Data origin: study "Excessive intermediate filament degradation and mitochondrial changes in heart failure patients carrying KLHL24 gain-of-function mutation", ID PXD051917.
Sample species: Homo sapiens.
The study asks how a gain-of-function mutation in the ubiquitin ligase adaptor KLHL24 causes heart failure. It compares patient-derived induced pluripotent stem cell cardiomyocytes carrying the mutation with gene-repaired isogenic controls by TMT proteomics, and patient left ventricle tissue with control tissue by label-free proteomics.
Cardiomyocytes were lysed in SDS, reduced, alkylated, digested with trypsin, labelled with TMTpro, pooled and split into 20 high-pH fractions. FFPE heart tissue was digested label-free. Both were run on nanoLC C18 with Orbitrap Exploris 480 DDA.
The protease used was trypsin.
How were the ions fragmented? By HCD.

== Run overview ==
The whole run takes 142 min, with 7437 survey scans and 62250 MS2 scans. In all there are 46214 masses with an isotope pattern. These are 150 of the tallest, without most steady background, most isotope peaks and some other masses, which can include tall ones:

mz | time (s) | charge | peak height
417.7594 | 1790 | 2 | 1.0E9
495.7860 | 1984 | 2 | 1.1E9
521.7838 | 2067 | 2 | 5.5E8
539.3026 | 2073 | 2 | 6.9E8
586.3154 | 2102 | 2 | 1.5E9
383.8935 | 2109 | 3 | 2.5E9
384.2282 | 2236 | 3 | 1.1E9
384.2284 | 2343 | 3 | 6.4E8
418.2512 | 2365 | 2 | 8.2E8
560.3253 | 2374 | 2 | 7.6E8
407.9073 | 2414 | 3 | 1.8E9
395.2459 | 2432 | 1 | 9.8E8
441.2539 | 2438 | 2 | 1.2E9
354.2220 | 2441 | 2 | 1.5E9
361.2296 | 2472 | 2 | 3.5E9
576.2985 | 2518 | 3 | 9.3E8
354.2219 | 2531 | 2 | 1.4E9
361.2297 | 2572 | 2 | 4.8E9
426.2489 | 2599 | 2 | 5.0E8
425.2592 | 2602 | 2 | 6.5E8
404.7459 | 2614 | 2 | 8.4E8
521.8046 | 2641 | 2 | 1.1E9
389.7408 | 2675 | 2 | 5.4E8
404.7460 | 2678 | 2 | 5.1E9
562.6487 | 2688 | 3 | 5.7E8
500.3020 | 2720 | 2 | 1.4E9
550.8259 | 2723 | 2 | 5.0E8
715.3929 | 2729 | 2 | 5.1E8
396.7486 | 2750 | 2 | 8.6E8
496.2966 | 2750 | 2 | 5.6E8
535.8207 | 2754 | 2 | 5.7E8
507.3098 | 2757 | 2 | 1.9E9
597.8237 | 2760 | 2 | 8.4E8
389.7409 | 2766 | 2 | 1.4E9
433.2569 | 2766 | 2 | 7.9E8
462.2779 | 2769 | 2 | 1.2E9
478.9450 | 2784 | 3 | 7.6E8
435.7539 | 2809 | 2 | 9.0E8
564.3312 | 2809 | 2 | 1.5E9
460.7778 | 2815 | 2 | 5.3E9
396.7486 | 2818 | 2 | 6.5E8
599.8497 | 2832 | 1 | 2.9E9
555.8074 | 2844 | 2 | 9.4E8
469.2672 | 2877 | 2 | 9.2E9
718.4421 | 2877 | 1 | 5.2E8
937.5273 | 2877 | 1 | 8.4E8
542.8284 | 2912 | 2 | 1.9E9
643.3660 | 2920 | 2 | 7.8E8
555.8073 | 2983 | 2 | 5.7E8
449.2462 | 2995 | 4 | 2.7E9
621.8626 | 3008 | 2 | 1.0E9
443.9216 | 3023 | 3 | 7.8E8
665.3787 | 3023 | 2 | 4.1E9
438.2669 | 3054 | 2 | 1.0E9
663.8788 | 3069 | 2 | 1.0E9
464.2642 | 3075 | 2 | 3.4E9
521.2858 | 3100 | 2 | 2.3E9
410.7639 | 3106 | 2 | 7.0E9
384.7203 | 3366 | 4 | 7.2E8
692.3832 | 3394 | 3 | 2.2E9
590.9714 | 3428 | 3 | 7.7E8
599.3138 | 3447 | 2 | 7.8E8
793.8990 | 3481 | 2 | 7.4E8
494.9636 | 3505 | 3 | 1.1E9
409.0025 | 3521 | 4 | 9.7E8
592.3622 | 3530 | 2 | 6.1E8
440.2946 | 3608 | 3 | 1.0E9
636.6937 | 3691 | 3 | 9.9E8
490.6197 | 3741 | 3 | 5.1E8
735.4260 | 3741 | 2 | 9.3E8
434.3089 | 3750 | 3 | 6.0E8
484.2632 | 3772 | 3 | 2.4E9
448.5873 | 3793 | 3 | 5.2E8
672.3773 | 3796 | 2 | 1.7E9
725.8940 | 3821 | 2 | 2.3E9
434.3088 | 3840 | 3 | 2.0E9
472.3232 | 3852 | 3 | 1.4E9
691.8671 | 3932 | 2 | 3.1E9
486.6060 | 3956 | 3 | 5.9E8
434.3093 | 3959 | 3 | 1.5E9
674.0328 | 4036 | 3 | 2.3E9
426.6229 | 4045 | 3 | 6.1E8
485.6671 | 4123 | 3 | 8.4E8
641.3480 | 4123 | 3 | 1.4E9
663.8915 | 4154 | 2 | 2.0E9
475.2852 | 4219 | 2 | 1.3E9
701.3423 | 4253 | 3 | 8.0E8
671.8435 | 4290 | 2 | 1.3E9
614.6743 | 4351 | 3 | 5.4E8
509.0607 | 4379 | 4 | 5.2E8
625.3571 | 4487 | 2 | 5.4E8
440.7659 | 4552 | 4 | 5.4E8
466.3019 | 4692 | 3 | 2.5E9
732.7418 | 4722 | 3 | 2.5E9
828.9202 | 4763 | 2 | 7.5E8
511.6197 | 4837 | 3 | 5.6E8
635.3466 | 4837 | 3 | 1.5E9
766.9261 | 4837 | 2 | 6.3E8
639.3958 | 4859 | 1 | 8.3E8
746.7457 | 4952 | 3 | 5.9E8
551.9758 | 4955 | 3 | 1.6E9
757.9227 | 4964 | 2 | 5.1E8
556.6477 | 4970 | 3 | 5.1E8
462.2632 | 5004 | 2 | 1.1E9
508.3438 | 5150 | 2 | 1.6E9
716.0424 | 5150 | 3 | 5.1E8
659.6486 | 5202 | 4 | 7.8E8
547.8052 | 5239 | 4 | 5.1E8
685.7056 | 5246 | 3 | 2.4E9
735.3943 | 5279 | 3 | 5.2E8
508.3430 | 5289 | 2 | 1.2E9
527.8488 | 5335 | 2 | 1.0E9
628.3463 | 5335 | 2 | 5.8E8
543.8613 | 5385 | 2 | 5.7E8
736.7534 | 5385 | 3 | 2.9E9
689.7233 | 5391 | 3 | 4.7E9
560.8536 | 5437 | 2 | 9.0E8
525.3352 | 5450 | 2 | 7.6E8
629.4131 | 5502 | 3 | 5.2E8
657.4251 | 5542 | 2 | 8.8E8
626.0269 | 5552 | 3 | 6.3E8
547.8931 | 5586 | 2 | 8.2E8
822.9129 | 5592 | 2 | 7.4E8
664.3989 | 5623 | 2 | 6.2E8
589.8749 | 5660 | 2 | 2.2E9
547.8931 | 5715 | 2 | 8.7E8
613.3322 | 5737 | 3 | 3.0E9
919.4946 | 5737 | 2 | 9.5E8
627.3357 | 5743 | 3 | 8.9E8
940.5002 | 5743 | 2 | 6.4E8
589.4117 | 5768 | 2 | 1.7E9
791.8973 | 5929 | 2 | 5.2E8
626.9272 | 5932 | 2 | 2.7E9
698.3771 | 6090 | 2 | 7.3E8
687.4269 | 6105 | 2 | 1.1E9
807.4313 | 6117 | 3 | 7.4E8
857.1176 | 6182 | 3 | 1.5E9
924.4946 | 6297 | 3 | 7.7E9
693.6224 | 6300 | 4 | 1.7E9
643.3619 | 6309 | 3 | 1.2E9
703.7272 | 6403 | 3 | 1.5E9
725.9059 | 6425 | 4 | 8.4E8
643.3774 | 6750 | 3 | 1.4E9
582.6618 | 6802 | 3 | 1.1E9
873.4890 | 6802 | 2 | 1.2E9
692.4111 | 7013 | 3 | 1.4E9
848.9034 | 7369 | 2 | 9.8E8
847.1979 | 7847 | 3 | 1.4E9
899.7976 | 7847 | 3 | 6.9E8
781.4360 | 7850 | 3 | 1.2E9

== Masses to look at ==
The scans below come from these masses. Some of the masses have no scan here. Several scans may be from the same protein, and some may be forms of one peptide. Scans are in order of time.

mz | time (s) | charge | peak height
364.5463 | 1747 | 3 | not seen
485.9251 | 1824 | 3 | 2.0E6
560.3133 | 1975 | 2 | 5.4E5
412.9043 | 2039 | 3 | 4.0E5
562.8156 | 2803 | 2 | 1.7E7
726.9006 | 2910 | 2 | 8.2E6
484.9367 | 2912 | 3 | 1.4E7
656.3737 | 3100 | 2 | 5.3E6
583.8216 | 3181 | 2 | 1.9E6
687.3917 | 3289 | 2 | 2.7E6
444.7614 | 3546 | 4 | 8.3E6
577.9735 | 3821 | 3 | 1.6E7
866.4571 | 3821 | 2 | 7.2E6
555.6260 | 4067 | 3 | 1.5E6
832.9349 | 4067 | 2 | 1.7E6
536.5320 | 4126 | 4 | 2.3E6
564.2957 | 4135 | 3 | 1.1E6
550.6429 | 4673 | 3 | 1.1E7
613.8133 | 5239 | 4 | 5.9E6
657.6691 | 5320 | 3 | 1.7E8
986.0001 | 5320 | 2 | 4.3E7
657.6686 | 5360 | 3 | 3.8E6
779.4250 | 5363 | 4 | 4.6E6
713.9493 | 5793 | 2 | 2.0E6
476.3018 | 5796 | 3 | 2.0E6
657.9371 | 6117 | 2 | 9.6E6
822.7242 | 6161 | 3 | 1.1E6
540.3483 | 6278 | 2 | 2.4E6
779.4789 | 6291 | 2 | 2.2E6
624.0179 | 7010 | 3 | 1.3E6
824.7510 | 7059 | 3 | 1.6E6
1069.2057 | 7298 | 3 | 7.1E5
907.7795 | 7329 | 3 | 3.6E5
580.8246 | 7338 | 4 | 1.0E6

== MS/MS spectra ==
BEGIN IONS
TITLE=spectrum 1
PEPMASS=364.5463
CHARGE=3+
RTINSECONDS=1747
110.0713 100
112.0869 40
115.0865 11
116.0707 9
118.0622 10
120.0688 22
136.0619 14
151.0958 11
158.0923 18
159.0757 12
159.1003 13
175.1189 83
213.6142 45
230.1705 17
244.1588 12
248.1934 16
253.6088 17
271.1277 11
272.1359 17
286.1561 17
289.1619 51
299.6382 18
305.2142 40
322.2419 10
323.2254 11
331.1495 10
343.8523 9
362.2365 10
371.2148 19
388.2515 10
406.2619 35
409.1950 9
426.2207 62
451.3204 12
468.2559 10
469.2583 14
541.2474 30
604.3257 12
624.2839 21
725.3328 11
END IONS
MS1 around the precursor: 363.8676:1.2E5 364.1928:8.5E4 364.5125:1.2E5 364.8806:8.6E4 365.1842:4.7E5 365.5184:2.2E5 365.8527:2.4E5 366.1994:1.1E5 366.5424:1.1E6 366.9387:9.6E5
Labelled peaks:
immonium R-NH3 112.0869
y1-NH3+ 158.0923
y1+ 175.1189
y4++ 244.1588
tag ion 305.2142
y3-NH3+ 371.2148
Top candidate: (tmtpro)-NGEVGRR
Reliability: 50%
Competing matches: -
From: Serine/arginine repetitive matrix protein 1 (SRRM1, Q8IYB3), if the peptide is right

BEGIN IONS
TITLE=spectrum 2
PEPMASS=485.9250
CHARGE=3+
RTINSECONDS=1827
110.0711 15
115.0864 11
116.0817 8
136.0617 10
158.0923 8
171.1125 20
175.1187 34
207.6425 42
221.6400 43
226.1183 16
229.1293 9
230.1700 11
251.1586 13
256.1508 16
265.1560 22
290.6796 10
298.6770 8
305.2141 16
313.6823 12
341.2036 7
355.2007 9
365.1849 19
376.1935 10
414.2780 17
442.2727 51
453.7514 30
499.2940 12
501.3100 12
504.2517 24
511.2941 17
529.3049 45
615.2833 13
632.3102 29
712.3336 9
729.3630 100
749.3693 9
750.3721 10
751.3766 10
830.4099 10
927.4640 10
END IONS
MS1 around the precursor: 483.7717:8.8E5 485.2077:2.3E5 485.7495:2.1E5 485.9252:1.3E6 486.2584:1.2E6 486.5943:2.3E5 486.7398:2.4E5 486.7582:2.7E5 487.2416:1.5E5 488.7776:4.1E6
Labelled peaks:
immonium H 110.0711
y1-NH3+ 158.0923
y1+ 175.1187
b1++ 221.6400
int PQ 226.1183
b2-H2O++ 256.1508
b2++ 265.1560
tag ion 305.2141
b3++ 313.6823
b4-H2O++ 355.2007
y6++ 365.1849
y3+ 376.1935
a1+ 414.2780
b1+ 442.2727
a2+ 501.3100
y4+ 504.2517
b2-H2O+ 511.2941
b2+ 529.3049
y5-NH3+ 615.2833
y5+ 632.3102
y6-NH3+ 712.3336
y6+ 729.3630
y7+ 830.4099
y8+ 927.4640
Top candidate: (tmtpro)-HSPTPQQSNR
Reliability: 99%
Competing matches: -
From: Serine/arginine repetitive matrix protein 1 (SRRM1, Q8IYB3)

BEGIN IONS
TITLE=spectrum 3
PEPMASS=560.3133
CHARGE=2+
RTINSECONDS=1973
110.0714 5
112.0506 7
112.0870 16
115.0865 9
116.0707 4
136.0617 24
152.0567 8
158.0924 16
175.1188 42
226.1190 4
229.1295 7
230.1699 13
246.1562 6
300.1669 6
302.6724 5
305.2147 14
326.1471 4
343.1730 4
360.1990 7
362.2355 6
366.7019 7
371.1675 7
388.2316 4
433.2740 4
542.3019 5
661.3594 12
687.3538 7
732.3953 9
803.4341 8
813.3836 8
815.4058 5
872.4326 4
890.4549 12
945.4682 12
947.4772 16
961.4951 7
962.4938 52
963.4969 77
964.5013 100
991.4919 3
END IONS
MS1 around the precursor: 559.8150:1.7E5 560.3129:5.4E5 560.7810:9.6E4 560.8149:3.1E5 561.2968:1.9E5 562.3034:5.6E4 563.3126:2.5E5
Labelled peaks:
immonium R-NH3 112.0870
y1-NH3+ 158.0924
y1+ 175.1188
y2-NH3+ 229.1295
y2+ 246.1562
y3-NH3+ 300.1669
tag ion 305.2147
b1+ 362.2355
y4+ 388.2316
b5+ 732.3953
b6+ 803.4341
Top candidate: (tmtpro)-GGQQGAAAR
Reliability: 99%
Competing matches: -
From: Homeobox protein MOX-2 (MEOX2, P50222)

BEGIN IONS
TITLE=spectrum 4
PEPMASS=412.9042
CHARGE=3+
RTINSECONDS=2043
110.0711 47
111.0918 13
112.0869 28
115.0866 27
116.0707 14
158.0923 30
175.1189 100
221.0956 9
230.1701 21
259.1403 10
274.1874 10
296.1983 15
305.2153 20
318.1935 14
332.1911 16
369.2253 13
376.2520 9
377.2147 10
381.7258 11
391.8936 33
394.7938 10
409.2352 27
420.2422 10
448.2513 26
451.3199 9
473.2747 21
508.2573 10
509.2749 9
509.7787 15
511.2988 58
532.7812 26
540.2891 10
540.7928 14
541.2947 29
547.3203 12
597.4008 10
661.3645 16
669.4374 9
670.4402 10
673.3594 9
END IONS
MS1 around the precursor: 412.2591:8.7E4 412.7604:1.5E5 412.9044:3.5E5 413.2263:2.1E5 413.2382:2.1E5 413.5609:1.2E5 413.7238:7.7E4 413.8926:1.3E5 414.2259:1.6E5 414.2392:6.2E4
Labelled peaks:
immonium R-NH3 112.0869
y1-NH3+ 158.0923
y1+ 175.1189
y2-NH3+ 259.1403
tag ion 305.2153
y3+ 377.2147
y7++ 409.2352
b1+ 420.2422
y4+ 448.2513
y5+ 547.3203
y6+ 661.3645
b3-NH3+ 673.3594
Top candidate: (tmtpro)-DRNVATTR
Reliability: 99%
Competing matches: -
From: Glycogen phosphorylase, liver form (PYGL, P06737)

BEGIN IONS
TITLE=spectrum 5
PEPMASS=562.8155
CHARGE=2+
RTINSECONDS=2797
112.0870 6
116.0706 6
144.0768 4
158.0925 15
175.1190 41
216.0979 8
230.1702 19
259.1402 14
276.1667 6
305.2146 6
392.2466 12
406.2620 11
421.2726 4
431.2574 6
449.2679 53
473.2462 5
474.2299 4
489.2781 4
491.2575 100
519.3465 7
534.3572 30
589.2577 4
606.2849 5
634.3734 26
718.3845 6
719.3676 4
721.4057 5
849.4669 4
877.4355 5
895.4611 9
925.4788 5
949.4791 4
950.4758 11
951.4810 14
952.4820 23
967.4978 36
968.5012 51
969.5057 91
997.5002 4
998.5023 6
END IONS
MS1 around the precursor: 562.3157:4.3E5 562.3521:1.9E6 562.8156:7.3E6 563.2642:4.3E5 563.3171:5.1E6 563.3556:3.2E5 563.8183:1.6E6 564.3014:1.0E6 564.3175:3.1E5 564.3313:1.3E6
Labelled peaks:
immonium R-NH3 112.0870
y1-NH3+ 158.0925
y1+ 175.1190
y2-NH3+ 259.1402
y2+ 276.1667
tag ion 305.2146
b1+ 406.2620
y4-H2O+ 473.2462
y4-NH3+ 474.2299
y4+ 491.2575
b2+ 519.3465
y5-NH3+ 589.2577
y5+ 606.2849
b3+ 634.3734
y6+ 719.3676
b4+ 721.4057
b5+ 849.4669
Top candidate: (tmtpro)-TLDSQTR
Reliability: 99%
Competing matches: -
From: Large proline-rich protein BAG6 (BAG6, P46379)

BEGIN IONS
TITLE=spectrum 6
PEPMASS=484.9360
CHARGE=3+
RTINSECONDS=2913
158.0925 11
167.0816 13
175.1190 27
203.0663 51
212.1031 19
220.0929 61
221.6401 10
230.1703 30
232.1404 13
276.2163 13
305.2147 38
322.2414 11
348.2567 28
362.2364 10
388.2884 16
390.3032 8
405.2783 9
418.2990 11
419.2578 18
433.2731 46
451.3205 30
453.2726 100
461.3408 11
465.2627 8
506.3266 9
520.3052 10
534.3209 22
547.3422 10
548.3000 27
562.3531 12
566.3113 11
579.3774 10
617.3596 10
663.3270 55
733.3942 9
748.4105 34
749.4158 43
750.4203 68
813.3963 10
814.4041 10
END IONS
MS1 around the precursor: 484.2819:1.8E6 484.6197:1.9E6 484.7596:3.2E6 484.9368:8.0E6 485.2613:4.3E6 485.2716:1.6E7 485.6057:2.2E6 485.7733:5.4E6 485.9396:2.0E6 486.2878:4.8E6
Labelled peaks:
tag ion 305.2147
b1+ 362.2364
b2+ 419.2578
y1+ 451.3205
a3+ 520.3052
b3+ 548.3000
y2-NH3+ 562.3531
y2+ 579.3774
b4+ 663.3270
Top candidate: (tmtpro)-GGEDPNQK(tmtpro)
Reliability: 99%
Competing matches: -
From: Cullin-2 (CUL2, Q13617)

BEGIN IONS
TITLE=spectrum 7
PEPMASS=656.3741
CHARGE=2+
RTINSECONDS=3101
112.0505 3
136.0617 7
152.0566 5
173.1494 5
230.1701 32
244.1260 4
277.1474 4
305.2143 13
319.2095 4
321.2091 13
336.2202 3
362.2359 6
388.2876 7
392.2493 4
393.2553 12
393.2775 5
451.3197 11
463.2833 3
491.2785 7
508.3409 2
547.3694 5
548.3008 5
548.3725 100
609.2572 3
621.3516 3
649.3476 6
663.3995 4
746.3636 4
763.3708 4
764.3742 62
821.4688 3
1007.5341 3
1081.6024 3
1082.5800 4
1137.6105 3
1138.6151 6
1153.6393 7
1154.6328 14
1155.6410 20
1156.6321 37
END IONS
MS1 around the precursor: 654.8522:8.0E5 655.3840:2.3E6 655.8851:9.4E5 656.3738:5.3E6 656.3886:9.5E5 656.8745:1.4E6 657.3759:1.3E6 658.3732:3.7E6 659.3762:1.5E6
Labelled peaks:
tag ion 305.2143
b1+ 362.2359
y1+ 451.3197
a2+ 463.2833
b2+ 491.2785
b3+ 548.3008
y2+ 548.3725
a4+ 621.3516
b4+ 649.3476
y3+ 663.3995
b5-H2O+ 746.3636
b5+ 764.3742
y5+ 821.4688
Top candidate: (tmtpro)-GEGTDPK(tmtpro)
Reliability: 99%
Competing matches: -
From: Ribosomal biogenesis protein LAS1L (LAS1L, Q9Y4W2)

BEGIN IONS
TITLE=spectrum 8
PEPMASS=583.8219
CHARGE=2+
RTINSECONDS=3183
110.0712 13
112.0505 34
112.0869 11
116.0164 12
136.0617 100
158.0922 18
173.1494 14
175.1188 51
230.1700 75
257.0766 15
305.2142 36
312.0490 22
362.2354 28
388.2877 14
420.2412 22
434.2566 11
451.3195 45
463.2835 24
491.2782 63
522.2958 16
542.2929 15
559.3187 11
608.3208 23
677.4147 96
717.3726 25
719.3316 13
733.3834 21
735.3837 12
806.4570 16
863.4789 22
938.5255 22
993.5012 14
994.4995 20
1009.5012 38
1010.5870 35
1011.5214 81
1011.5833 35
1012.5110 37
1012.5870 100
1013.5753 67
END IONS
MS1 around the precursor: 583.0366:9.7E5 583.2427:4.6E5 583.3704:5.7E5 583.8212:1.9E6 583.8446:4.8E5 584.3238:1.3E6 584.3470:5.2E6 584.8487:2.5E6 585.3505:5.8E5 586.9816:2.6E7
Labelled peaks:
immonium R-NH3 112.0869
y1-NH3+ 158.0922
y1+ 175.1188
tag ion 305.2142
b1+ 434.2566
y5-NH3+ 542.2929
y5+ 559.3187
b3+ 608.3208
y7+ 733.3834
Top candidate: (tmtpro)-ESSPLSSR
Reliability: 55%
Competing matches: -
From: Phosphatidate phosphatase LPIN1 (LPIN1, Q14693), if the peptide is right

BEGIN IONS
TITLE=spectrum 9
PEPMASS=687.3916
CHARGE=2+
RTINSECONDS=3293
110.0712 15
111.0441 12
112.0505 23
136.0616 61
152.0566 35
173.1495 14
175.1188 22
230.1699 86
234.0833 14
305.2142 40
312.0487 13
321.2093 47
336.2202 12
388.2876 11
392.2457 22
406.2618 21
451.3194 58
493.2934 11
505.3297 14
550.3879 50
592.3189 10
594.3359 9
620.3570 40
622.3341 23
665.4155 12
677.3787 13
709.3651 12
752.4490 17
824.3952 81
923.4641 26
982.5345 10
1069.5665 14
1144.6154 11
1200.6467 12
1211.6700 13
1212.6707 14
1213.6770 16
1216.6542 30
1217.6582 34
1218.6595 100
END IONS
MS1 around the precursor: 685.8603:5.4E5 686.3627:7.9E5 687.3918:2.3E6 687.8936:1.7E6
Labelled peaks:
tag ion 305.2142
b1+ 392.2457
y1+ 451.3194
b2+ 493.2934
y2+ 550.3879
a3+ 594.3359
b3+ 622.3341
y3+ 665.4155
b4+ 709.3651
y4+ 752.4490
b5+ 824.3952
b6+ 923.4641
y6+ 982.5345
Top candidate: (tmtpro)-STESDVK(tmtpro)
Reliability: 99%
Competing matches: -
From: Ribosomal biogenesis protein LAS1L (LAS1L, Q9Y4W2)

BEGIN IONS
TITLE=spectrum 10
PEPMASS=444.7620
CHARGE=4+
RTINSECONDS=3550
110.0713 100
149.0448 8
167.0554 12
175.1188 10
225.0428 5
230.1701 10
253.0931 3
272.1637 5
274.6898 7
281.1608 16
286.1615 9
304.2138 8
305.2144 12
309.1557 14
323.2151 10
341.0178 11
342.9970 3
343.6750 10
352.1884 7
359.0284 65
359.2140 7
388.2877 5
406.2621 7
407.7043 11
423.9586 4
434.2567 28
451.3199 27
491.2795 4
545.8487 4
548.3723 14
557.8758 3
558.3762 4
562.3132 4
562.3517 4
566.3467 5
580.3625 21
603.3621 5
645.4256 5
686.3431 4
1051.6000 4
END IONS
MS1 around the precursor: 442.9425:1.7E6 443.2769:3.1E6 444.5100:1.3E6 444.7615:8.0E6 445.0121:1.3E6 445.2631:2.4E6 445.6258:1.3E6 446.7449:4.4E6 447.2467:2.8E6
Labelled peaks:
immonium H 110.0713
y1+ 175.1188
b2++ 286.1615
y2++ 304.2138
tag ion 305.2144
b3++ 343.6750
a1+ 406.2621
b4++ 407.7043
b1+ 434.2567
y6++ 545.8487
y7++ 603.3621
b3+ 686.3431
Top candidate: (tmtpro)-EHDQLIEK(tmtpro)R
Reliability: 99%
Competing matches: -
From: Exportin-1 (XPO1, O14980)

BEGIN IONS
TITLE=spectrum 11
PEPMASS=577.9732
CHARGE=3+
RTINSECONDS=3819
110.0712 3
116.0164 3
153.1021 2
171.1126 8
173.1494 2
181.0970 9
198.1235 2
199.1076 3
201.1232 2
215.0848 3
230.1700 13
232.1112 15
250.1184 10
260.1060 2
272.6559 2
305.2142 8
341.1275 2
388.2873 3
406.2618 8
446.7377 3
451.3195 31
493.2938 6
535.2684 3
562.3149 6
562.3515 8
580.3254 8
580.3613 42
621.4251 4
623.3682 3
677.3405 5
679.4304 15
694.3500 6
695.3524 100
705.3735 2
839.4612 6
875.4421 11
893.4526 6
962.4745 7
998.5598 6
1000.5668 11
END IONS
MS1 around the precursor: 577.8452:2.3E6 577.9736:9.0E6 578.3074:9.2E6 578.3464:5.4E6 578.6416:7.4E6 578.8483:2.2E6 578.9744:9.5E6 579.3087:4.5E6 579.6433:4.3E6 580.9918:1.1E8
Labelled peaks:
int PT-CO 171.1126
int PT-H2O 181.0970
int PT 199.1076
int C(cam)V-CO 232.1112
int C(cam)V 260.1060
tag ion 305.2142
b1+ 406.2618
y1+ 451.3195
b2+ 493.2938
b3-H2O+ 562.3149
y2-H2O+ 562.3515
b3+ 580.3254
y2+ 580.3613
b4-H2O+ 677.3405
y3+ 679.4304
b4+ 695.3524
y4+ 839.4612
b6-H2O+ 875.4421
b6+ 893.4526
Top candidate: (tmtpro)-TSSDPTC(cam)VEK(tmtpro)
Reliability: 99%
Competing matches: -
From: Exportin-1 (XPO1, O14980)

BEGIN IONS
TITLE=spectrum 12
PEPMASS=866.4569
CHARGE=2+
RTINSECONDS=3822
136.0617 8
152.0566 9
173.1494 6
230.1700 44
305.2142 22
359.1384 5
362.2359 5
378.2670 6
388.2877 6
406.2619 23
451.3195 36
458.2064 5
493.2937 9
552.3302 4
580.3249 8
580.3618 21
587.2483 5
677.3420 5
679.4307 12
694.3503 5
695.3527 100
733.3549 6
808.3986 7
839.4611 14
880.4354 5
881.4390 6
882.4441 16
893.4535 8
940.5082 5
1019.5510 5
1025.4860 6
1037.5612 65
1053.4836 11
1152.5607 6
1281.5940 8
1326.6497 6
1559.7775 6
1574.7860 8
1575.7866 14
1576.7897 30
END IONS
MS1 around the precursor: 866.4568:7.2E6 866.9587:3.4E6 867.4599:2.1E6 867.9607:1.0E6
The same neutral mass as scan 11, at another charge and at about the same time. Shared peaks include that scan's b2+, b3+, b4+, b6+, y1+, y2+, y3+ and y4+.
Labelled peaks:
tag ion 305.2142
int PTC(cam) 359.1384
a1+ 378.2670
b1+ 406.2619
y1+ 451.3195
int PTC(cam)V 458.2064
b2+ 493.2937
a3+ 552.3302
b3+ 580.3249
y2+ 580.3618
int PTC(cam)VE 587.2483
b4-H2O+ 677.3420
y3+ 679.4307
b4+ 695.3527
y4+ 839.4611
b6+ 893.4535
y5+ 940.5082
y6-H2O+ 1019.5510
a7+ 1025.4860
y6+ 1037.5612
b7+ 1053.4836
b8+ 1152.5607
b9+ 1281.5940
y9+ 1326.6497
Top candidate: (tmtpro)-TSSDPTC(cam)VEK(tmtpro)
Reliability: 99%
Competing matches: -
From: Exportin-1 (XPO1, O14980)

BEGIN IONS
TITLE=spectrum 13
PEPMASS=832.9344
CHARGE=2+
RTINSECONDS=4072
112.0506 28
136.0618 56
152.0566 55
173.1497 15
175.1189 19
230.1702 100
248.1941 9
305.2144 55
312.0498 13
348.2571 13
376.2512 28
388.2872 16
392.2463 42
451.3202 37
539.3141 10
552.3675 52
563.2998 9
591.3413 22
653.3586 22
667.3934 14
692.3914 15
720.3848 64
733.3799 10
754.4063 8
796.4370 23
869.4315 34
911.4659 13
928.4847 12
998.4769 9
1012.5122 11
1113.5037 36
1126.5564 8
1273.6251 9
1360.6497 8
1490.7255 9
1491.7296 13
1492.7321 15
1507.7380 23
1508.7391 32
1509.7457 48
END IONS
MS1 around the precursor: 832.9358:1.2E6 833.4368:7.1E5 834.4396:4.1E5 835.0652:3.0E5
Labelled peaks:
tag ion 305.2144
b1+ 392.2463
y1+ 451.3202
b2+ 539.3141
y2+ 552.3675
b3+ 653.3586
y3+ 667.3934
b4+ 754.4063
y4+ 796.4370
b5+ 869.4315
y5+ 911.4659
b6+ 998.4769
y6+ 1012.5122
b7+ 1113.5037
y7+ 1126.5564
y8+ 1273.6251
Top candidate: (tmtpro)-SFNTDEDTK(tmtpro)
Reliability: 99%
Competing matches: -
From: UTP--glucose-1-phosphate uridylyltransferase (UGP2, Q16851)

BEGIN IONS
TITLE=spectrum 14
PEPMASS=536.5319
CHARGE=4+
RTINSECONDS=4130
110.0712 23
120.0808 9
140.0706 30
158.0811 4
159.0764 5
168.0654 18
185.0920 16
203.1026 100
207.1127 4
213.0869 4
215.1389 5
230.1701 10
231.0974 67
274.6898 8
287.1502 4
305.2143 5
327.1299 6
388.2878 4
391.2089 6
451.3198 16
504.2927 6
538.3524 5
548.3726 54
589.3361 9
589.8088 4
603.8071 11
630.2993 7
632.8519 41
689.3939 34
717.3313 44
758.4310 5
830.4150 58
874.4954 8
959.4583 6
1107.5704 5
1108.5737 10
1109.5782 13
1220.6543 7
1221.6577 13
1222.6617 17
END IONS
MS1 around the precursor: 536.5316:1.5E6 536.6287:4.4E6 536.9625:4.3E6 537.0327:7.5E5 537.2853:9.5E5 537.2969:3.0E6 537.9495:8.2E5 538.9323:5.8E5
Labelled peaks:
immonium H 110.0712
immonium F 120.0808
tag ion 305.2143
y1+ 451.3198
y2+ 538.3524
b7++ 603.8071
Top candidate: (tmtpro)-NFREEPEHDFSK(tmtpro)
Reliability: 90%
Competing matches: -
From: Transforming acidic coiled-coil-containing protein 1 (TACC1, O75410)

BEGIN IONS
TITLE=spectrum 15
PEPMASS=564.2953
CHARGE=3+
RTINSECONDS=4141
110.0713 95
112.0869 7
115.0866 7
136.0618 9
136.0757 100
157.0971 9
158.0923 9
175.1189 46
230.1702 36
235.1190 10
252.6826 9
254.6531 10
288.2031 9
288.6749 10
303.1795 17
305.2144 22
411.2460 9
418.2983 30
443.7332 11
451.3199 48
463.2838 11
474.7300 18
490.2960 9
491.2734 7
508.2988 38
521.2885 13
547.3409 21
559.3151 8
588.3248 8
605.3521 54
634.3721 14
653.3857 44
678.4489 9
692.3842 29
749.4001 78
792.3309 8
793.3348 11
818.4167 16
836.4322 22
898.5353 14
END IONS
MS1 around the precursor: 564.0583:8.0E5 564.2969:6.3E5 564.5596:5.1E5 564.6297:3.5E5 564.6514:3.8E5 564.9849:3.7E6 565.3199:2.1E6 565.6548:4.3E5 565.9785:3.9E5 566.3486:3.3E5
Labelled peaks:
immonium H 110.0713
immonium R-NH3 112.0869
immonium Y 136.0757
y1-NH3+ 158.0923
y1+ 175.1189
int PH 235.1190
y4++ 254.6531
y5++ 303.1795
tag ion 305.2144
y3+ 411.2460
b1+ 418.2983
y4-NH3+ 491.2734
y4+ 508.2988
b2+ 547.3409
y5-NH3+ 588.3248
y5+ 605.3521
b3+ 634.3721
y6+ 692.3842
b4+ 749.4001
b5-H2O+ 818.4167
b5+ 836.4322
Top candidate: (tmtpro)-LESDSYSPPHVR
Reliability: 99%
Competing matches: -
From: Ral GTPase-activating protein subunit beta (RALGAPB, Q86X10)

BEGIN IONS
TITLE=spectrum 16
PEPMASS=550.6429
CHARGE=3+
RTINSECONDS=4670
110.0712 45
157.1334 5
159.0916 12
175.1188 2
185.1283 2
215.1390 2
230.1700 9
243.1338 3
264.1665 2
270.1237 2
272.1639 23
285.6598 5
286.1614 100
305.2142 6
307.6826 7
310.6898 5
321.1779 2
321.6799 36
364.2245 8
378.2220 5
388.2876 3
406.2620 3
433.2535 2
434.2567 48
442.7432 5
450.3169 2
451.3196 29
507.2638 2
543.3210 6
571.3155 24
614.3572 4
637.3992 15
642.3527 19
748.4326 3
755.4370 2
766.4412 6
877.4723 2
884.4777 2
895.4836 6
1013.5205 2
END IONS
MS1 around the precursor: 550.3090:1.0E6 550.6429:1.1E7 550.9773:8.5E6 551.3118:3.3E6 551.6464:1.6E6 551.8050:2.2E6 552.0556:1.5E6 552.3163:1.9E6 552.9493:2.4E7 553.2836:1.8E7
Labelled peaks:
immonium H 110.0712
int AI-CO 157.1334
immonium W 159.0916
int AI 185.1283
int IE-CO 215.1390
int IE 243.1338
b2++ 286.1614
tag ion 305.2142
y2-NH3++ 310.6898
b3++ 321.6799
b4++ 378.2220
a1+ 406.2620
b1+ 434.2567
b5++ 442.7432
y1+ 451.3196
b6++ 507.2638
a2+ 543.3210
b2+ 571.3155
a3+ 614.3572
y2+ 637.3992
b3+ 642.3527
y3-H2O+ 748.4326
b4+ 755.4370
y3+ 766.4412
y4-H2O+ 877.4723
b5+ 884.4777
y4+ 895.4836
b6+ 1013.5205
Top candidate: (tmtpro)-EHAIEEWK(tmtpro)
Reliability: 99%
Competing matches: -
From: Mitogen-activated protein kinase 9 (MAPK9, P45984)

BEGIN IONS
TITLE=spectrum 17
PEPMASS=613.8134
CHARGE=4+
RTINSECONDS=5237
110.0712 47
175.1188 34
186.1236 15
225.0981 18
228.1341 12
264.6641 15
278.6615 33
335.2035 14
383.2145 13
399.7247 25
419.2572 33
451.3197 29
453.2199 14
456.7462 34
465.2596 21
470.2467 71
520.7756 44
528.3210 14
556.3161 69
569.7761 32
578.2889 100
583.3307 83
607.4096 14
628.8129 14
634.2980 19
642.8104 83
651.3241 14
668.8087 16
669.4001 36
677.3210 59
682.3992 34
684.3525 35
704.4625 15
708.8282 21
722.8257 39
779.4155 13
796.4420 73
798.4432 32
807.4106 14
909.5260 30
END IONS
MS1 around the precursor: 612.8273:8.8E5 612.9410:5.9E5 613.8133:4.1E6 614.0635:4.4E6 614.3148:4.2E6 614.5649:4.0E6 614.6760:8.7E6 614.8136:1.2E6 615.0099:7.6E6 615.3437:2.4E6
Labelled peaks:
immonium H 110.0712
y1+ 175.1188
int SH 225.0981
int LN 228.1341
b2++ 278.6615
b3++ 335.2035
y3+ 383.2145
b4++ 399.7247
b1+ 419.2572
y4-NH3+ 453.2199
b5++ 456.7462
y4+ 470.2467
b6++ 520.7756
a2+ 528.3210
b2+ 556.3161
b7-NH3++ 569.7761
b7++ 578.2889
y5+ 583.3307
b8-NH3++ 634.2980
b8++ 642.8104
b3+ 669.4001
y6+ 682.3992
b9++ 722.8257
y7-NH3+ 779.4155
y7+ 796.4420
b4+ 798.4432
y8+ 909.5260
Top candidate: (tmtpro)-NHIENQDEC(cam)VLNVISHAR
Reliability: 99%
Competing matches: -
From: Large ribosomal subunit protein mL37 (MRPL37, Q9BZE1)

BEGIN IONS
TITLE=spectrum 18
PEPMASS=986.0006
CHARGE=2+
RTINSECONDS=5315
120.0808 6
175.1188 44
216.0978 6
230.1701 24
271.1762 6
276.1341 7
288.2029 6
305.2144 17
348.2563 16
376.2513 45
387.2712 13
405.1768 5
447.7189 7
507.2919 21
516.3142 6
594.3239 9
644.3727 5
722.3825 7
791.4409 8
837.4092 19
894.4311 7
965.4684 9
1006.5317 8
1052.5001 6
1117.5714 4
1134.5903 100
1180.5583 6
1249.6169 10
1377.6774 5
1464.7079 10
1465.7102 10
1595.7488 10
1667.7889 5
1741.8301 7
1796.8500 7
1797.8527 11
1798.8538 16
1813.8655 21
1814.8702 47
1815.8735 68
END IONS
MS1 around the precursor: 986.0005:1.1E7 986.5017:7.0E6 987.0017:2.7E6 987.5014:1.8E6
Labelled peaks:
immonium F 120.0808
y1+ 175.1188
int SQ 216.0978
y2-NH3+ 271.1762
int QF 276.1341
y2+ 288.2029
tag ion 305.2144
a1+ 348.2563
b1+ 376.2513
y3+ 387.2712
int FQE 405.1768
b2+ 507.2919
y4+ 516.3142
b3+ 594.3239
y5+ 644.3727
b4+ 722.3825
y6+ 791.4409
b5+ 837.4092
b6+ 894.4311
b7+ 965.4684
y8+ 1006.5317
b8+ 1052.5001
y10-NH3+ 1117.5714
y10+ 1134.5903
b9+ 1180.5583
y11+ 1249.6169
y12+ 1377.6774
y13+ 1464.7079
y13+ isotope 1465.7102
y14+ 1595.7488
Top candidate: (tmtpro)-AMSQDGASQFQEVIR
Reliability: 99%
Competing matches: -
From: UTP--glucose-1-phosphate uridylyltransferase (UGP2, Q16851)

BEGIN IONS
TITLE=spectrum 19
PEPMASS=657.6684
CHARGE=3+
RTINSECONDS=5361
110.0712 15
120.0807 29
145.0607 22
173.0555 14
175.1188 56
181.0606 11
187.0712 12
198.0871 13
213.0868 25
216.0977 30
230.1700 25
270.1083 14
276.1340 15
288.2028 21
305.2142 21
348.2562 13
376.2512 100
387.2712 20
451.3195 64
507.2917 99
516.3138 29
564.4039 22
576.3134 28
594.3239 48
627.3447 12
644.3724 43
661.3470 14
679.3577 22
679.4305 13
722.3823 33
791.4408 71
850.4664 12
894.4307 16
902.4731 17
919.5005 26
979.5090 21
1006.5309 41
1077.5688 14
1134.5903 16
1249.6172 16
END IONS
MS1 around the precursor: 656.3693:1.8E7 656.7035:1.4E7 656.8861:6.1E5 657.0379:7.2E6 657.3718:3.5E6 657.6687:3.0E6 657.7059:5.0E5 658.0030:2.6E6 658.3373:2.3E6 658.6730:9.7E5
Same neutral mass as scan 18, in a different charge state. The peaks in common include scan 18's y2+, y3+, y4+, y5+, y6+, y8+, y10+ and y11+.
Labelled peaks:
immonium F 120.0807
int DG-CO 145.0607
int DG 173.0555
y1+ 175.1188
int SQ-H2O 198.0871
int SQ 216.0977
int QF 276.1340
y2+ 288.2028
tag ion 305.2142
a1+ 348.2562
b1+ 376.2512
y3+ 387.2712
b2+ 507.2917
y4+ 516.3138
b3-H2O+ 576.3134
b3+ 594.3239
y5-NH3+ 627.3447
y5+ 644.3724
b4+ 722.3823
y6+ 791.4408
b6+ 894.4307
y7-NH3+ 902.4731
y7+ 919.5005
y8+ 1006.5309
y9+ 1077.5688
y10+ 1134.5903
y11+ 1249.6172
Top candidate: (tmtpro)-AMSQDGASQFQEVIR
Reliability: 99%
Competing matches: -
From: UTP--glucose-1-phosphate uridylyltransferase (UGP2, Q16851)

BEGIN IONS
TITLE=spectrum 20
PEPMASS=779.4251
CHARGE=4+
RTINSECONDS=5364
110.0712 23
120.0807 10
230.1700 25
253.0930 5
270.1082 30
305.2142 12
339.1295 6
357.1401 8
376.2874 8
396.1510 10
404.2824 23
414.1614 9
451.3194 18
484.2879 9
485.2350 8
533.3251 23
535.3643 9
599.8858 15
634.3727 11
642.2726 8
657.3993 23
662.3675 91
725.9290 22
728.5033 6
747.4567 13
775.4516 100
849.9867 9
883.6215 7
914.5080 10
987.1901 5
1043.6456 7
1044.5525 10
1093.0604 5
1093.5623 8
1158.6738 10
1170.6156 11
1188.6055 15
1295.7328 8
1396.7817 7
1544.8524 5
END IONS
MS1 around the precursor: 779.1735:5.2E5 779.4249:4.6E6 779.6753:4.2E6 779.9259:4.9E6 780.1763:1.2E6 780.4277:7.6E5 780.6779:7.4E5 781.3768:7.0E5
Labelled peaks:
immonium H 110.0712
immonium F 120.0807
int HD 253.0930
int PGD 270.1082
tag ion 305.2142
int PGDS 357.1401
a1+ 376.2874
b1+ 404.2824
int PGDSG 414.1614
y1+ 451.3194
y7+++ 484.2879
b2+ 533.3251
y4++ 535.3643
y5++ 599.8858
a3+ 634.3727
y6++ 657.3993
b3+ 662.3675
y7++ 725.9290
a4+ 747.4567
b4+ 775.4516
y9++ 849.9867
y2+ 883.6215
y10++ 914.5080
b7+ 1044.5525
y16++ 1170.6156
b9+ 1188.6055
Top candidate: (tmtpro)-VEELPGDSGVEFTHDESVK(tmtpro)K(tmtpro)
Reliability: 99%
Competing matches: -
From: F-box only protein 2 (FBXO2, Q9UK22)

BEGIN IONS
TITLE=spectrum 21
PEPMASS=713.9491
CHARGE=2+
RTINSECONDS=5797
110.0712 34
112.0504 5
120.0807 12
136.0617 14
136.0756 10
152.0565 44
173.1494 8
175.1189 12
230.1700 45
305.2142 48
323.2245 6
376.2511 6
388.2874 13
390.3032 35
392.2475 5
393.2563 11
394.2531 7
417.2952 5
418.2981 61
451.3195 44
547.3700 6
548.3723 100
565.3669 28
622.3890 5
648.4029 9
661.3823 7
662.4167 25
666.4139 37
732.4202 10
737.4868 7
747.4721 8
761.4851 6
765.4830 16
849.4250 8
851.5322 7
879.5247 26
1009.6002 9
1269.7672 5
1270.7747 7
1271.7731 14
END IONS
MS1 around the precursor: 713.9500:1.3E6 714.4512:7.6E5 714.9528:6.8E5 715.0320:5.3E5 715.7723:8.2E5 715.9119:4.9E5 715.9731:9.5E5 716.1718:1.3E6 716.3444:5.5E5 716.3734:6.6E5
Labelled peaks:
immonium F 120.0807
tag ion 305.2142
a1+ 390.3032
b1+ 418.2981
y1+ 451.3195
y2+ 548.3723
b2+ 565.3669
b3-H2O+ 648.4029
y3+ 662.4167
b3+ 666.4139
a4+ 737.4868
b4-H2O+ 747.4721
y4+ 761.4851
b4+ 765.4830
a5+ 851.5322
b5+ 879.5247
y6+ 1009.6002
Top candidate: (tmtpro)-IFTVNPK(tmtpro)
Reliability: 99%
Competing matches: -
From: Phosphatidate phosphatase LPIN1 (LPIN1, Q14693) (or a close relative)

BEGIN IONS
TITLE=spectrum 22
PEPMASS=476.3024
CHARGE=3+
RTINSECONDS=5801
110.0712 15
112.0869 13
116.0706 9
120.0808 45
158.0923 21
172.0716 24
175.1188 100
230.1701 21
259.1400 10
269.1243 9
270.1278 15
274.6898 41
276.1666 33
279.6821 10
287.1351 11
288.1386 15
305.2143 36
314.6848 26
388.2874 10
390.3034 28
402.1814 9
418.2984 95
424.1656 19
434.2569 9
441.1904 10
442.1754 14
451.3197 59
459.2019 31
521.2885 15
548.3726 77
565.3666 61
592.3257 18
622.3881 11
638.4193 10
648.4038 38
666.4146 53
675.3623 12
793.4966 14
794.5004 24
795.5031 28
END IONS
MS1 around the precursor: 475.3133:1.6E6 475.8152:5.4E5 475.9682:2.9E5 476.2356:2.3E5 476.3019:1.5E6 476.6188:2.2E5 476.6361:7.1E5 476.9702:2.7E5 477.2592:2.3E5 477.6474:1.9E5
The same neutral mass as scan 21, in a different charge state and at about the same time. Recurring here: scan 21's b1+, b2+, b3+, y1+ and y2+.
Labelled peaks:
immonium F 120.0808
y2++ 274.6898
tag ion 305.2143
a1+ 390.3034
b1+ 418.2984
y1+ 451.3197
y2+ 548.3726
b2+ 565.3666
a3+ 638.4193
b3-H2O+ 648.4038
b3+ 666.4146
Top candidate: (tmtpro)-IFTVNPK(tmtpro)
Reliability: 95%
Competing matches: -
From: Phosphatidate phosphatase LPIN1 (LPIN1, Q14693) (or a close relative)

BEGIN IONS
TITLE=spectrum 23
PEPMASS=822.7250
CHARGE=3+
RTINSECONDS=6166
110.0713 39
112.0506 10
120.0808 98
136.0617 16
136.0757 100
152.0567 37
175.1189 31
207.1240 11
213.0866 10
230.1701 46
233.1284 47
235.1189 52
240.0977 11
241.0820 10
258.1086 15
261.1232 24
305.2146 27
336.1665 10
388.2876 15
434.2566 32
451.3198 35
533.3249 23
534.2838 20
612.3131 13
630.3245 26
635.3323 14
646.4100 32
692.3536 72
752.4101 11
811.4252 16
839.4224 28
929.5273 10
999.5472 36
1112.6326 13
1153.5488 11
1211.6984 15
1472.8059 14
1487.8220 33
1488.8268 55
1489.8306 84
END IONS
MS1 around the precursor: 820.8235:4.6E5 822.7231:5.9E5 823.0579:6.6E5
Labelled peaks:
immonium H 110.0713
immonium F 120.0808
immonium Y 136.0757
tag ion 305.2146
int PHT 336.1665
b2+ 534.2838
y5-H2O+ 612.3131
y5+ 630.3245
b3+ 635.3323
b4+ 692.3536
a5+ 811.4252
b5+ 839.4224
b8+ 1153.5488
Top candidate: (tmtpro)-NDTGFQEGYPYPYPHTLY
Reliability: 75%
Competing matches: -
From: Large ribosomal subunit protein mL37 (MRPL37, Q9BZE1), if the peptide is right

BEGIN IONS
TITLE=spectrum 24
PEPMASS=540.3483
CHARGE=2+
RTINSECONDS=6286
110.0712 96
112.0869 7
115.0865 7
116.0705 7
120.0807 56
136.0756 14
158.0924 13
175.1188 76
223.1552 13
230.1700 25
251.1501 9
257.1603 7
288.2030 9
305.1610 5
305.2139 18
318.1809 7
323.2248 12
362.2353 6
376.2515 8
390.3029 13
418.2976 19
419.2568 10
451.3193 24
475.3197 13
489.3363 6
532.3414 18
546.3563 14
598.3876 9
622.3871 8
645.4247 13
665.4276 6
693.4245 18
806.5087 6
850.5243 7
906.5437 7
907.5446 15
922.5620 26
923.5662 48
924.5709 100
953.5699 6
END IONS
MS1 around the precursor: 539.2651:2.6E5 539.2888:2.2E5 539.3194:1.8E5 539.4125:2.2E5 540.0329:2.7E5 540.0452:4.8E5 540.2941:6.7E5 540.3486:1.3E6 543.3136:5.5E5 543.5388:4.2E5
Labelled peaks:
immonium R-NH3 112.0869
immonium F 120.0807
y1-NH3+ 158.0924
y1+ 175.1188
y2-NH3+ 257.1603
tag ion 305.2139
int LGF 318.1809
b1+ 376.2515
b2+ 489.3363
b3+ 546.3563
a4+ 665.4276
b4+ 693.4245
b5+ 806.5087
Top candidate: (tmtpro)-ALGFLVR
Reliability: 98%
Competing matches: -
From: Ral GTPase-activating protein subunit beta (RALGAPB, Q86X10)

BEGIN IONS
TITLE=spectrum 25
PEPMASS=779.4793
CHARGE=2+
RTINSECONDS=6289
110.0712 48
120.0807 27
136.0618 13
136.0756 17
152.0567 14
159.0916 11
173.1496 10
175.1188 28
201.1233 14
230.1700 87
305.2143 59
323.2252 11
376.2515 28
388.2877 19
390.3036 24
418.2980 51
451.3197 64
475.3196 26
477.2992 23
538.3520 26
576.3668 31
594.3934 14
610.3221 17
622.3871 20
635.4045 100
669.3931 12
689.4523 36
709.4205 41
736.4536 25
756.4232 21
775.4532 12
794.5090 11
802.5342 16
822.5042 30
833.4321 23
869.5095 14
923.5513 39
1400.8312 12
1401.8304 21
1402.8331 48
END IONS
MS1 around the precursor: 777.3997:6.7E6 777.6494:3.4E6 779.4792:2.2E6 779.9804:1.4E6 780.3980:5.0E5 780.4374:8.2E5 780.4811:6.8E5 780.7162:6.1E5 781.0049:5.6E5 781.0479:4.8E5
Labelled peaks:
immonium F 120.0807
int SL 201.1233
tag ion 305.2143
a1+ 390.3036
b1+ 418.2980
y1+ 451.3197
b2+ 475.3196
y2+ 538.3520
a3+ 594.3934
b3+ 622.3871
y3+ 635.4045
b4+ 709.4205
y4+ 736.4536
a5+ 794.5090
b5+ 822.5042
b6+ 923.5513
Top candidate: (tmtpro)-LGFSLTPSK(tmtpro)
Reliability: 99%
Competing matches: -
From: Coilin (COIL, P38432)

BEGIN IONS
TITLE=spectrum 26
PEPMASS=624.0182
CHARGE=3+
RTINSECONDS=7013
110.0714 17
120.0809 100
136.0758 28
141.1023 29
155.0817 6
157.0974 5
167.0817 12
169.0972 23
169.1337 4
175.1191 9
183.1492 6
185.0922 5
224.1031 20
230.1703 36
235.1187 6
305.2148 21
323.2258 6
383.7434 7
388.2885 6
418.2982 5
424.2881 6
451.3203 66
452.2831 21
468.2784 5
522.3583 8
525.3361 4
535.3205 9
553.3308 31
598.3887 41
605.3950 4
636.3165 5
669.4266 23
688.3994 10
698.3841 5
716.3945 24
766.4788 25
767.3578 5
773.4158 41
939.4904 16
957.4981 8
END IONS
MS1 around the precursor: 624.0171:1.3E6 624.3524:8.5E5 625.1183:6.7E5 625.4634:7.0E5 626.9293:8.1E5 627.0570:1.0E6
Labelled peaks:
immonium F 120.0809
immonium Y 136.0758
int PA-CO 141.1023
int GP 155.0817
int PS-CO 157.0974
int PS-H2O 167.0817
int PA 169.0972
int PS 185.0922
tag ion 305.2148
y4++ 383.7434
a1+ 424.2881
y1+ 451.3203
b1+ 452.2831
a2+ 525.3361
b2-H2O+ 535.3205
b2+ 553.3308
y2+ 598.3887
y3+ 669.4266
a3+ 688.3994
b3-H2O+ 698.3841
b3+ 716.3945
y4+ 766.4788
b4+ 773.4158
b6-H2O+ 939.4904
b6+ 957.4981
Top candidate: (tmtpro)-FTYGPSFPAFK(tmtpro)
Reliability: 99%
Competing matches: -
From: Ral GTPase-activating protein subunit beta (RALGAPB, Q86X10)

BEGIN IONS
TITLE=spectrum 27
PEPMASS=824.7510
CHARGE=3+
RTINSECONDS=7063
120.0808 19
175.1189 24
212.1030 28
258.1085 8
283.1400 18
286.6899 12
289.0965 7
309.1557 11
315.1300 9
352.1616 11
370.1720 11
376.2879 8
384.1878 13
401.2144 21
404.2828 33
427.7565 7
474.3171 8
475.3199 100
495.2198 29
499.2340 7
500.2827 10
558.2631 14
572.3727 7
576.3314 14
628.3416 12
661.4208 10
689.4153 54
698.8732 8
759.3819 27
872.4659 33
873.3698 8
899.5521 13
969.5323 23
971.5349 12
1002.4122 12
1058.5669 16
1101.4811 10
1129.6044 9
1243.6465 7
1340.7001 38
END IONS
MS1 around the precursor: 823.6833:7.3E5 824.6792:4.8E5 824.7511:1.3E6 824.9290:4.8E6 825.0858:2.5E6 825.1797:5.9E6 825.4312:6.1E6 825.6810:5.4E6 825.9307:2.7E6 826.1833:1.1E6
Labelled peaks:
y1+ 175.1189
y3-NH3+ 370.1720
int PLC(cam)Q 499.2340
y5+ 558.2631
b3+ 576.3314
a4+ 661.4208
b4+ 689.4153
y8+ 873.3698
b6+ 899.5521
y9+ 1002.4122
y10+ 1101.4811
Top candidate: (tmtpro)-DVGLPLC(cam)QALVEAEDGNPDR
Reliability: 90%
Competing matches: -
From: Tetratricopeptide repeat protein 38 (TTC38, Q5R3I4)
Likely interfering peptide: (tmtpro)-VAPPNADLEQGFQEGVPNASVIMQVPER, 4+, precursor 824.93. Ions: y3+ 401.2144, b2+ 475.3199, y4+ 500.2827, b3+ 572.3727, y5+ 628.3416, y6+ 759.3819, y7+ 872.4659, b7+ 969.5323, y8+ 971.5349, y9+ 1058.5669, y10+ 1129.6044, y11+ 1243.6465, y12+ 1340.7001

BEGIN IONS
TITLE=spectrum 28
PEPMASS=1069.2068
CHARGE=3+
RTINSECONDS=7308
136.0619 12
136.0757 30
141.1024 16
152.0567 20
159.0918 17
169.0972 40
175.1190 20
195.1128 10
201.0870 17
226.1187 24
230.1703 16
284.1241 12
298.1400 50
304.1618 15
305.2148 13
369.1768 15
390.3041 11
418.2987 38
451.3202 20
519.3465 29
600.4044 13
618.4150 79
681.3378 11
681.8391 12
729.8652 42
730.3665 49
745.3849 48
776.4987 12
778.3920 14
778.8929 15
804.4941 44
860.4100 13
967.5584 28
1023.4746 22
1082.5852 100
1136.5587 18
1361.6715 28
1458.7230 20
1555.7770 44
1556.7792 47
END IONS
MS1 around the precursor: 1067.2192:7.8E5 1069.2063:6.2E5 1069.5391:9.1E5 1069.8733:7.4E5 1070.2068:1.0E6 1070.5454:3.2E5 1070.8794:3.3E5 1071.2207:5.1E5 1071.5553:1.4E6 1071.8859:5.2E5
Labelled peaks:
immonium Y 136.0757
int PA-CO 141.1024
immonium W 159.0918
int PA 169.0972
y1+ 175.1190
int PP 195.1128
int AE 201.0870
int PQ 226.1187
int DPA 284.1241
int PAE 298.1400
y2+ 304.1618
tag ion 305.2148
int PAEA 369.1768
a1+ 390.3041
b1+ 418.2987
b2+ 519.3465
b3-H2O+ 600.4044
b3+ 618.4150
y11++ 681.3378
y11++ isotope 681.8391
y12++ 729.8652
y12++ isotope 730.3665
y6+ 745.3849
a4+ 776.4987
y13++ 778.3920
y13++ isotope 778.8929
b4+ 804.4941
y7+ 860.4100
b5+ 967.5584
y8+ 1023.4746
b6+ 1082.5852
y9+ 1136.5587
y11+ 1361.6715
y12+ 1458.7230
y13+ 1555.7770
y13+ isotope 1556.7792
Top candidate: (tmtpro)-ITVWYDPAEAEAPPPQIYDAQLEER
Reliability: 99%
Competing matches: -
From: Mitogen-activated protein kinase 9 (MAPK9, P45984)

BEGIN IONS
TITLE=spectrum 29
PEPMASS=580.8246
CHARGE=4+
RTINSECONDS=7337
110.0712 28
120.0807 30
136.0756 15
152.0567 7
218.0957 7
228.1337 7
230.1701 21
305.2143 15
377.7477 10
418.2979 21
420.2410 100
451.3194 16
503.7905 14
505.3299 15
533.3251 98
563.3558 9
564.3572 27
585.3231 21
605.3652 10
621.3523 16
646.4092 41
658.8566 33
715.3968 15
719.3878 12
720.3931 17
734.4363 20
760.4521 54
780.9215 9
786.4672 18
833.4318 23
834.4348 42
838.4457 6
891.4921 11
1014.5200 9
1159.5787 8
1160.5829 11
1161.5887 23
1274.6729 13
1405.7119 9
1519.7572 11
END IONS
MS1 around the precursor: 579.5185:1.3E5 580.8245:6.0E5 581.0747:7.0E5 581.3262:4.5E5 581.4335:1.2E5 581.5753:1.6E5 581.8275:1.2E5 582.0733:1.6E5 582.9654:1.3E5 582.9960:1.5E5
Labelled peaks:
immonium H 110.0712
immonium F 120.0807
immonium Y 136.0756
int IN 228.1337
tag ion 305.2143
y3++ 377.7477
b1+ 420.2410
y1+ 451.3194
y5++ 503.7905
a2+ 505.3299
b2+ 533.3251
y6++ 585.3231
b3+ 646.4092
y7++ 658.8566
y8++ 715.3968
b4+ 760.4521
y9++ 780.9215
b5+ 891.4921
Top candidate: (tmtpro)-DIINMLFYHDRFK(tmtpro)
Reliability: 99%
Competing matches: -
From: Glycogen phosphorylase, liver form (PYGL, P06737)

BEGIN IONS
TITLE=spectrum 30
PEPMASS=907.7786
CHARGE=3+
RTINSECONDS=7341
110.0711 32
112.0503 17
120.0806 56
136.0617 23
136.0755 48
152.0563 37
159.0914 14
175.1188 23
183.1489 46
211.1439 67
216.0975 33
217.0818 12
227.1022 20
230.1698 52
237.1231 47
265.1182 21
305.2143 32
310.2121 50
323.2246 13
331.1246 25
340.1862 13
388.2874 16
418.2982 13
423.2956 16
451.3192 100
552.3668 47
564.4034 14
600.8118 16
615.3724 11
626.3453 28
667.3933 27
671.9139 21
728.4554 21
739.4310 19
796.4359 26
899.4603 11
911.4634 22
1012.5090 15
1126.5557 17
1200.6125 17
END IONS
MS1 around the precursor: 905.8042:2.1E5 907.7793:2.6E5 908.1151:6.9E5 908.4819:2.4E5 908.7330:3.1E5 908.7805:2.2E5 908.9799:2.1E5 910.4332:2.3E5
Relative to scan 13, the neutral mass is about 1056.46 Da heavier. The peaks in common include scan 13's y1+, y2+, y3+, y4+, y5+, y6+ and y7+.
Labelled peaks:
immonium F 120.0806
immonium Y 136.0755
a2+ 237.1231
b2+ 265.1182
tag ion 305.2143
int VPL 310.2121
int NTD 331.1246
int PLVL 423.2956
y1+ 451.3192
y2+ 552.3668
y3+ 667.3933
y4+ 796.4359
y5+ 911.4634
y6+ 1012.5090
y7+ 1126.5557
Top candidate: TYNTDVPLVLMNSFNTDEDTK(tmtpro)
Reliability: 90%
Competing matches: -
From: UTP--glucose-1-phosphate uridylyltransferase (UGP2, Q16851)

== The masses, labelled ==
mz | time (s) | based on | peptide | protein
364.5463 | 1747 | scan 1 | (tmtpro)-NGEVGRR (uncertain) | SRRM1, if the peptide is right
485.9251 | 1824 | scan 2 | (tmtpro)-HSPTPQQSNR | SRRM1
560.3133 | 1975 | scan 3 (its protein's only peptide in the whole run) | (tmtpro)-GGQQGAAAR | MEOX2 (rests on one peptide)
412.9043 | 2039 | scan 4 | (tmtpro)-DRNVATTR | PYGL
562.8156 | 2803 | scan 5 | (tmtpro)-TLDSQTR | BAG6
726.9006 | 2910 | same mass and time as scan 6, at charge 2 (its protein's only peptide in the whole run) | (tmtpro)-GGEDPNQK(tmtpro) | CUL2 (rests on one peptide)
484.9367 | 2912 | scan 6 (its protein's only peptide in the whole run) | (tmtpro)-GGEDPNQK(tmtpro) | CUL2 (rests on one peptide)
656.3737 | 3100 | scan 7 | (tmtpro)-GEGTDPK(tmtpro) | LAS1L
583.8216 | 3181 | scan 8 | (tmtpro)-ESSPLSSR (uncertain) | LPIN1, if the peptide is right
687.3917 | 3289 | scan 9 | (tmtpro)-STESDVK(tmtpro) | LAS1L
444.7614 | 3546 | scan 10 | (tmtpro)-EHDQLIEK(tmtpro)R | XPO1
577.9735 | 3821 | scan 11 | (tmtpro)-TSSDPTC(cam)VEK(tmtpro) | XPO1
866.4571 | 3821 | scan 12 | (tmtpro)-TSSDPTC(cam)VEK(tmtpro) | XPO1
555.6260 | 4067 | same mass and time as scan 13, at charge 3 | (tmtpro)-SFNTDEDTK(tmtpro) | UGP2
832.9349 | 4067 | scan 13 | (tmtpro)-SFNTDEDTK(tmtpro) | UGP2
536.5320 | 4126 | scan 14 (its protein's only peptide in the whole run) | (tmtpro)-NFREEPEHDFSK(tmtpro) | TACC1 (rests on one peptide)
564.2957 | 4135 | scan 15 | (tmtpro)-LESDSYSPPHVR | RALGAPB
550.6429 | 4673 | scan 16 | (tmtpro)-EHAIEEWK(tmtpro) | MAPK9
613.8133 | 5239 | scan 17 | (tmtpro)-NHIENQDEC(cam)VLNVISHAR | MRPL37
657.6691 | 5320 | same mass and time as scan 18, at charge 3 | (tmtpro)-AMSQDGASQFQEVIR | UGP2
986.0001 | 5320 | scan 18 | (tmtpro)-AMSQDGASQFQEVIR | UGP2
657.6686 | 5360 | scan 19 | (tmtpro)-AMSQDGASQFQEVIR | UGP2
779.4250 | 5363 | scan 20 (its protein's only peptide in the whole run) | (tmtpro)-VEELPGDSGVEFTHDESVK(tmtpro)K(tmtpro) | FBXO2 (rests on one peptide)
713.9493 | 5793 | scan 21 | (tmtpro)-IFTVNPK(tmtpro) | LPIN1 (or a close relative)
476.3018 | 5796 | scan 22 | (tmtpro)-IFTVNPK(tmtpro) | LPIN1 (or a close relative)
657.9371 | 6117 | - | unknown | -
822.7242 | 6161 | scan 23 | (tmtpro)-NDTGFQEGYPYPYPHTLY (uncertain) | MRPL37, if the peptide is right
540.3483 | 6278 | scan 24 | (tmtpro)-ALGFLVR | RALGAPB
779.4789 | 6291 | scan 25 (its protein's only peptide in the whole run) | (tmtpro)-LGFSLTPSK(tmtpro) | COIL (rests on one peptide)
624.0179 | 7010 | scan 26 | (tmtpro)-FTYGPSFPAFK(tmtpro) | RALGAPB
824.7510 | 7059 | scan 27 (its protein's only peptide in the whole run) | (tmtpro)-DVGLPLC(cam)QALVEAEDGNPDR | TTC38 (rests on one peptide)
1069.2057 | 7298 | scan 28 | (tmtpro)-ITVWYDPAEAEAPPPQIYDAQLEER | MAPK9
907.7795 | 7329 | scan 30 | TYNTDVPLVLMNSFNTDEDTK(tmtpro) | UGP2
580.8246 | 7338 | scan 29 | (tmtpro)-DIINMLFYHDRFK(tmtpro) | PYGL

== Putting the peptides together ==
- Scans 4 and 29: 2 peptides of Glycogen phosphorylase, liver form (PYGL, P06737). These scans cover residues 43-50 and 761-773 of its 847 residues.
- Scans 7 and 9: 2 peptides of Ribosomal biogenesis protein LAS1L (LAS1L, Q9Y4W2). These scans cover residues 235-241 and 356-362 of its 734 residues.
- Scans 10, 11 and 12: 2 peptides of Exportin-1 (XPO1, O14980). These scans cover residues 113-122 and 332-340 of its 1071 residues.
- Scans 13, 18, 19 and 30: 3 peptides of UTP--glucose-1-phosphate uridylyltransferase (UGP2, Q16851). These scans cover residues 11-25 and 152-172 of its 508 residues.
- Scans 15, 24 and 26: 3 peptides of Ral GTPase-activating protein subunit beta (RALGAPB, Q86X10). These scans cover residues 251-261, 1429-1435 and 1447-1458 of its 1494 residues.
- Scans 16 and 28: 2 peptides of Mitogen-activated protein kinase 9 (MAPK9, P45984). These scans cover residues 321-353 of its 424 residues.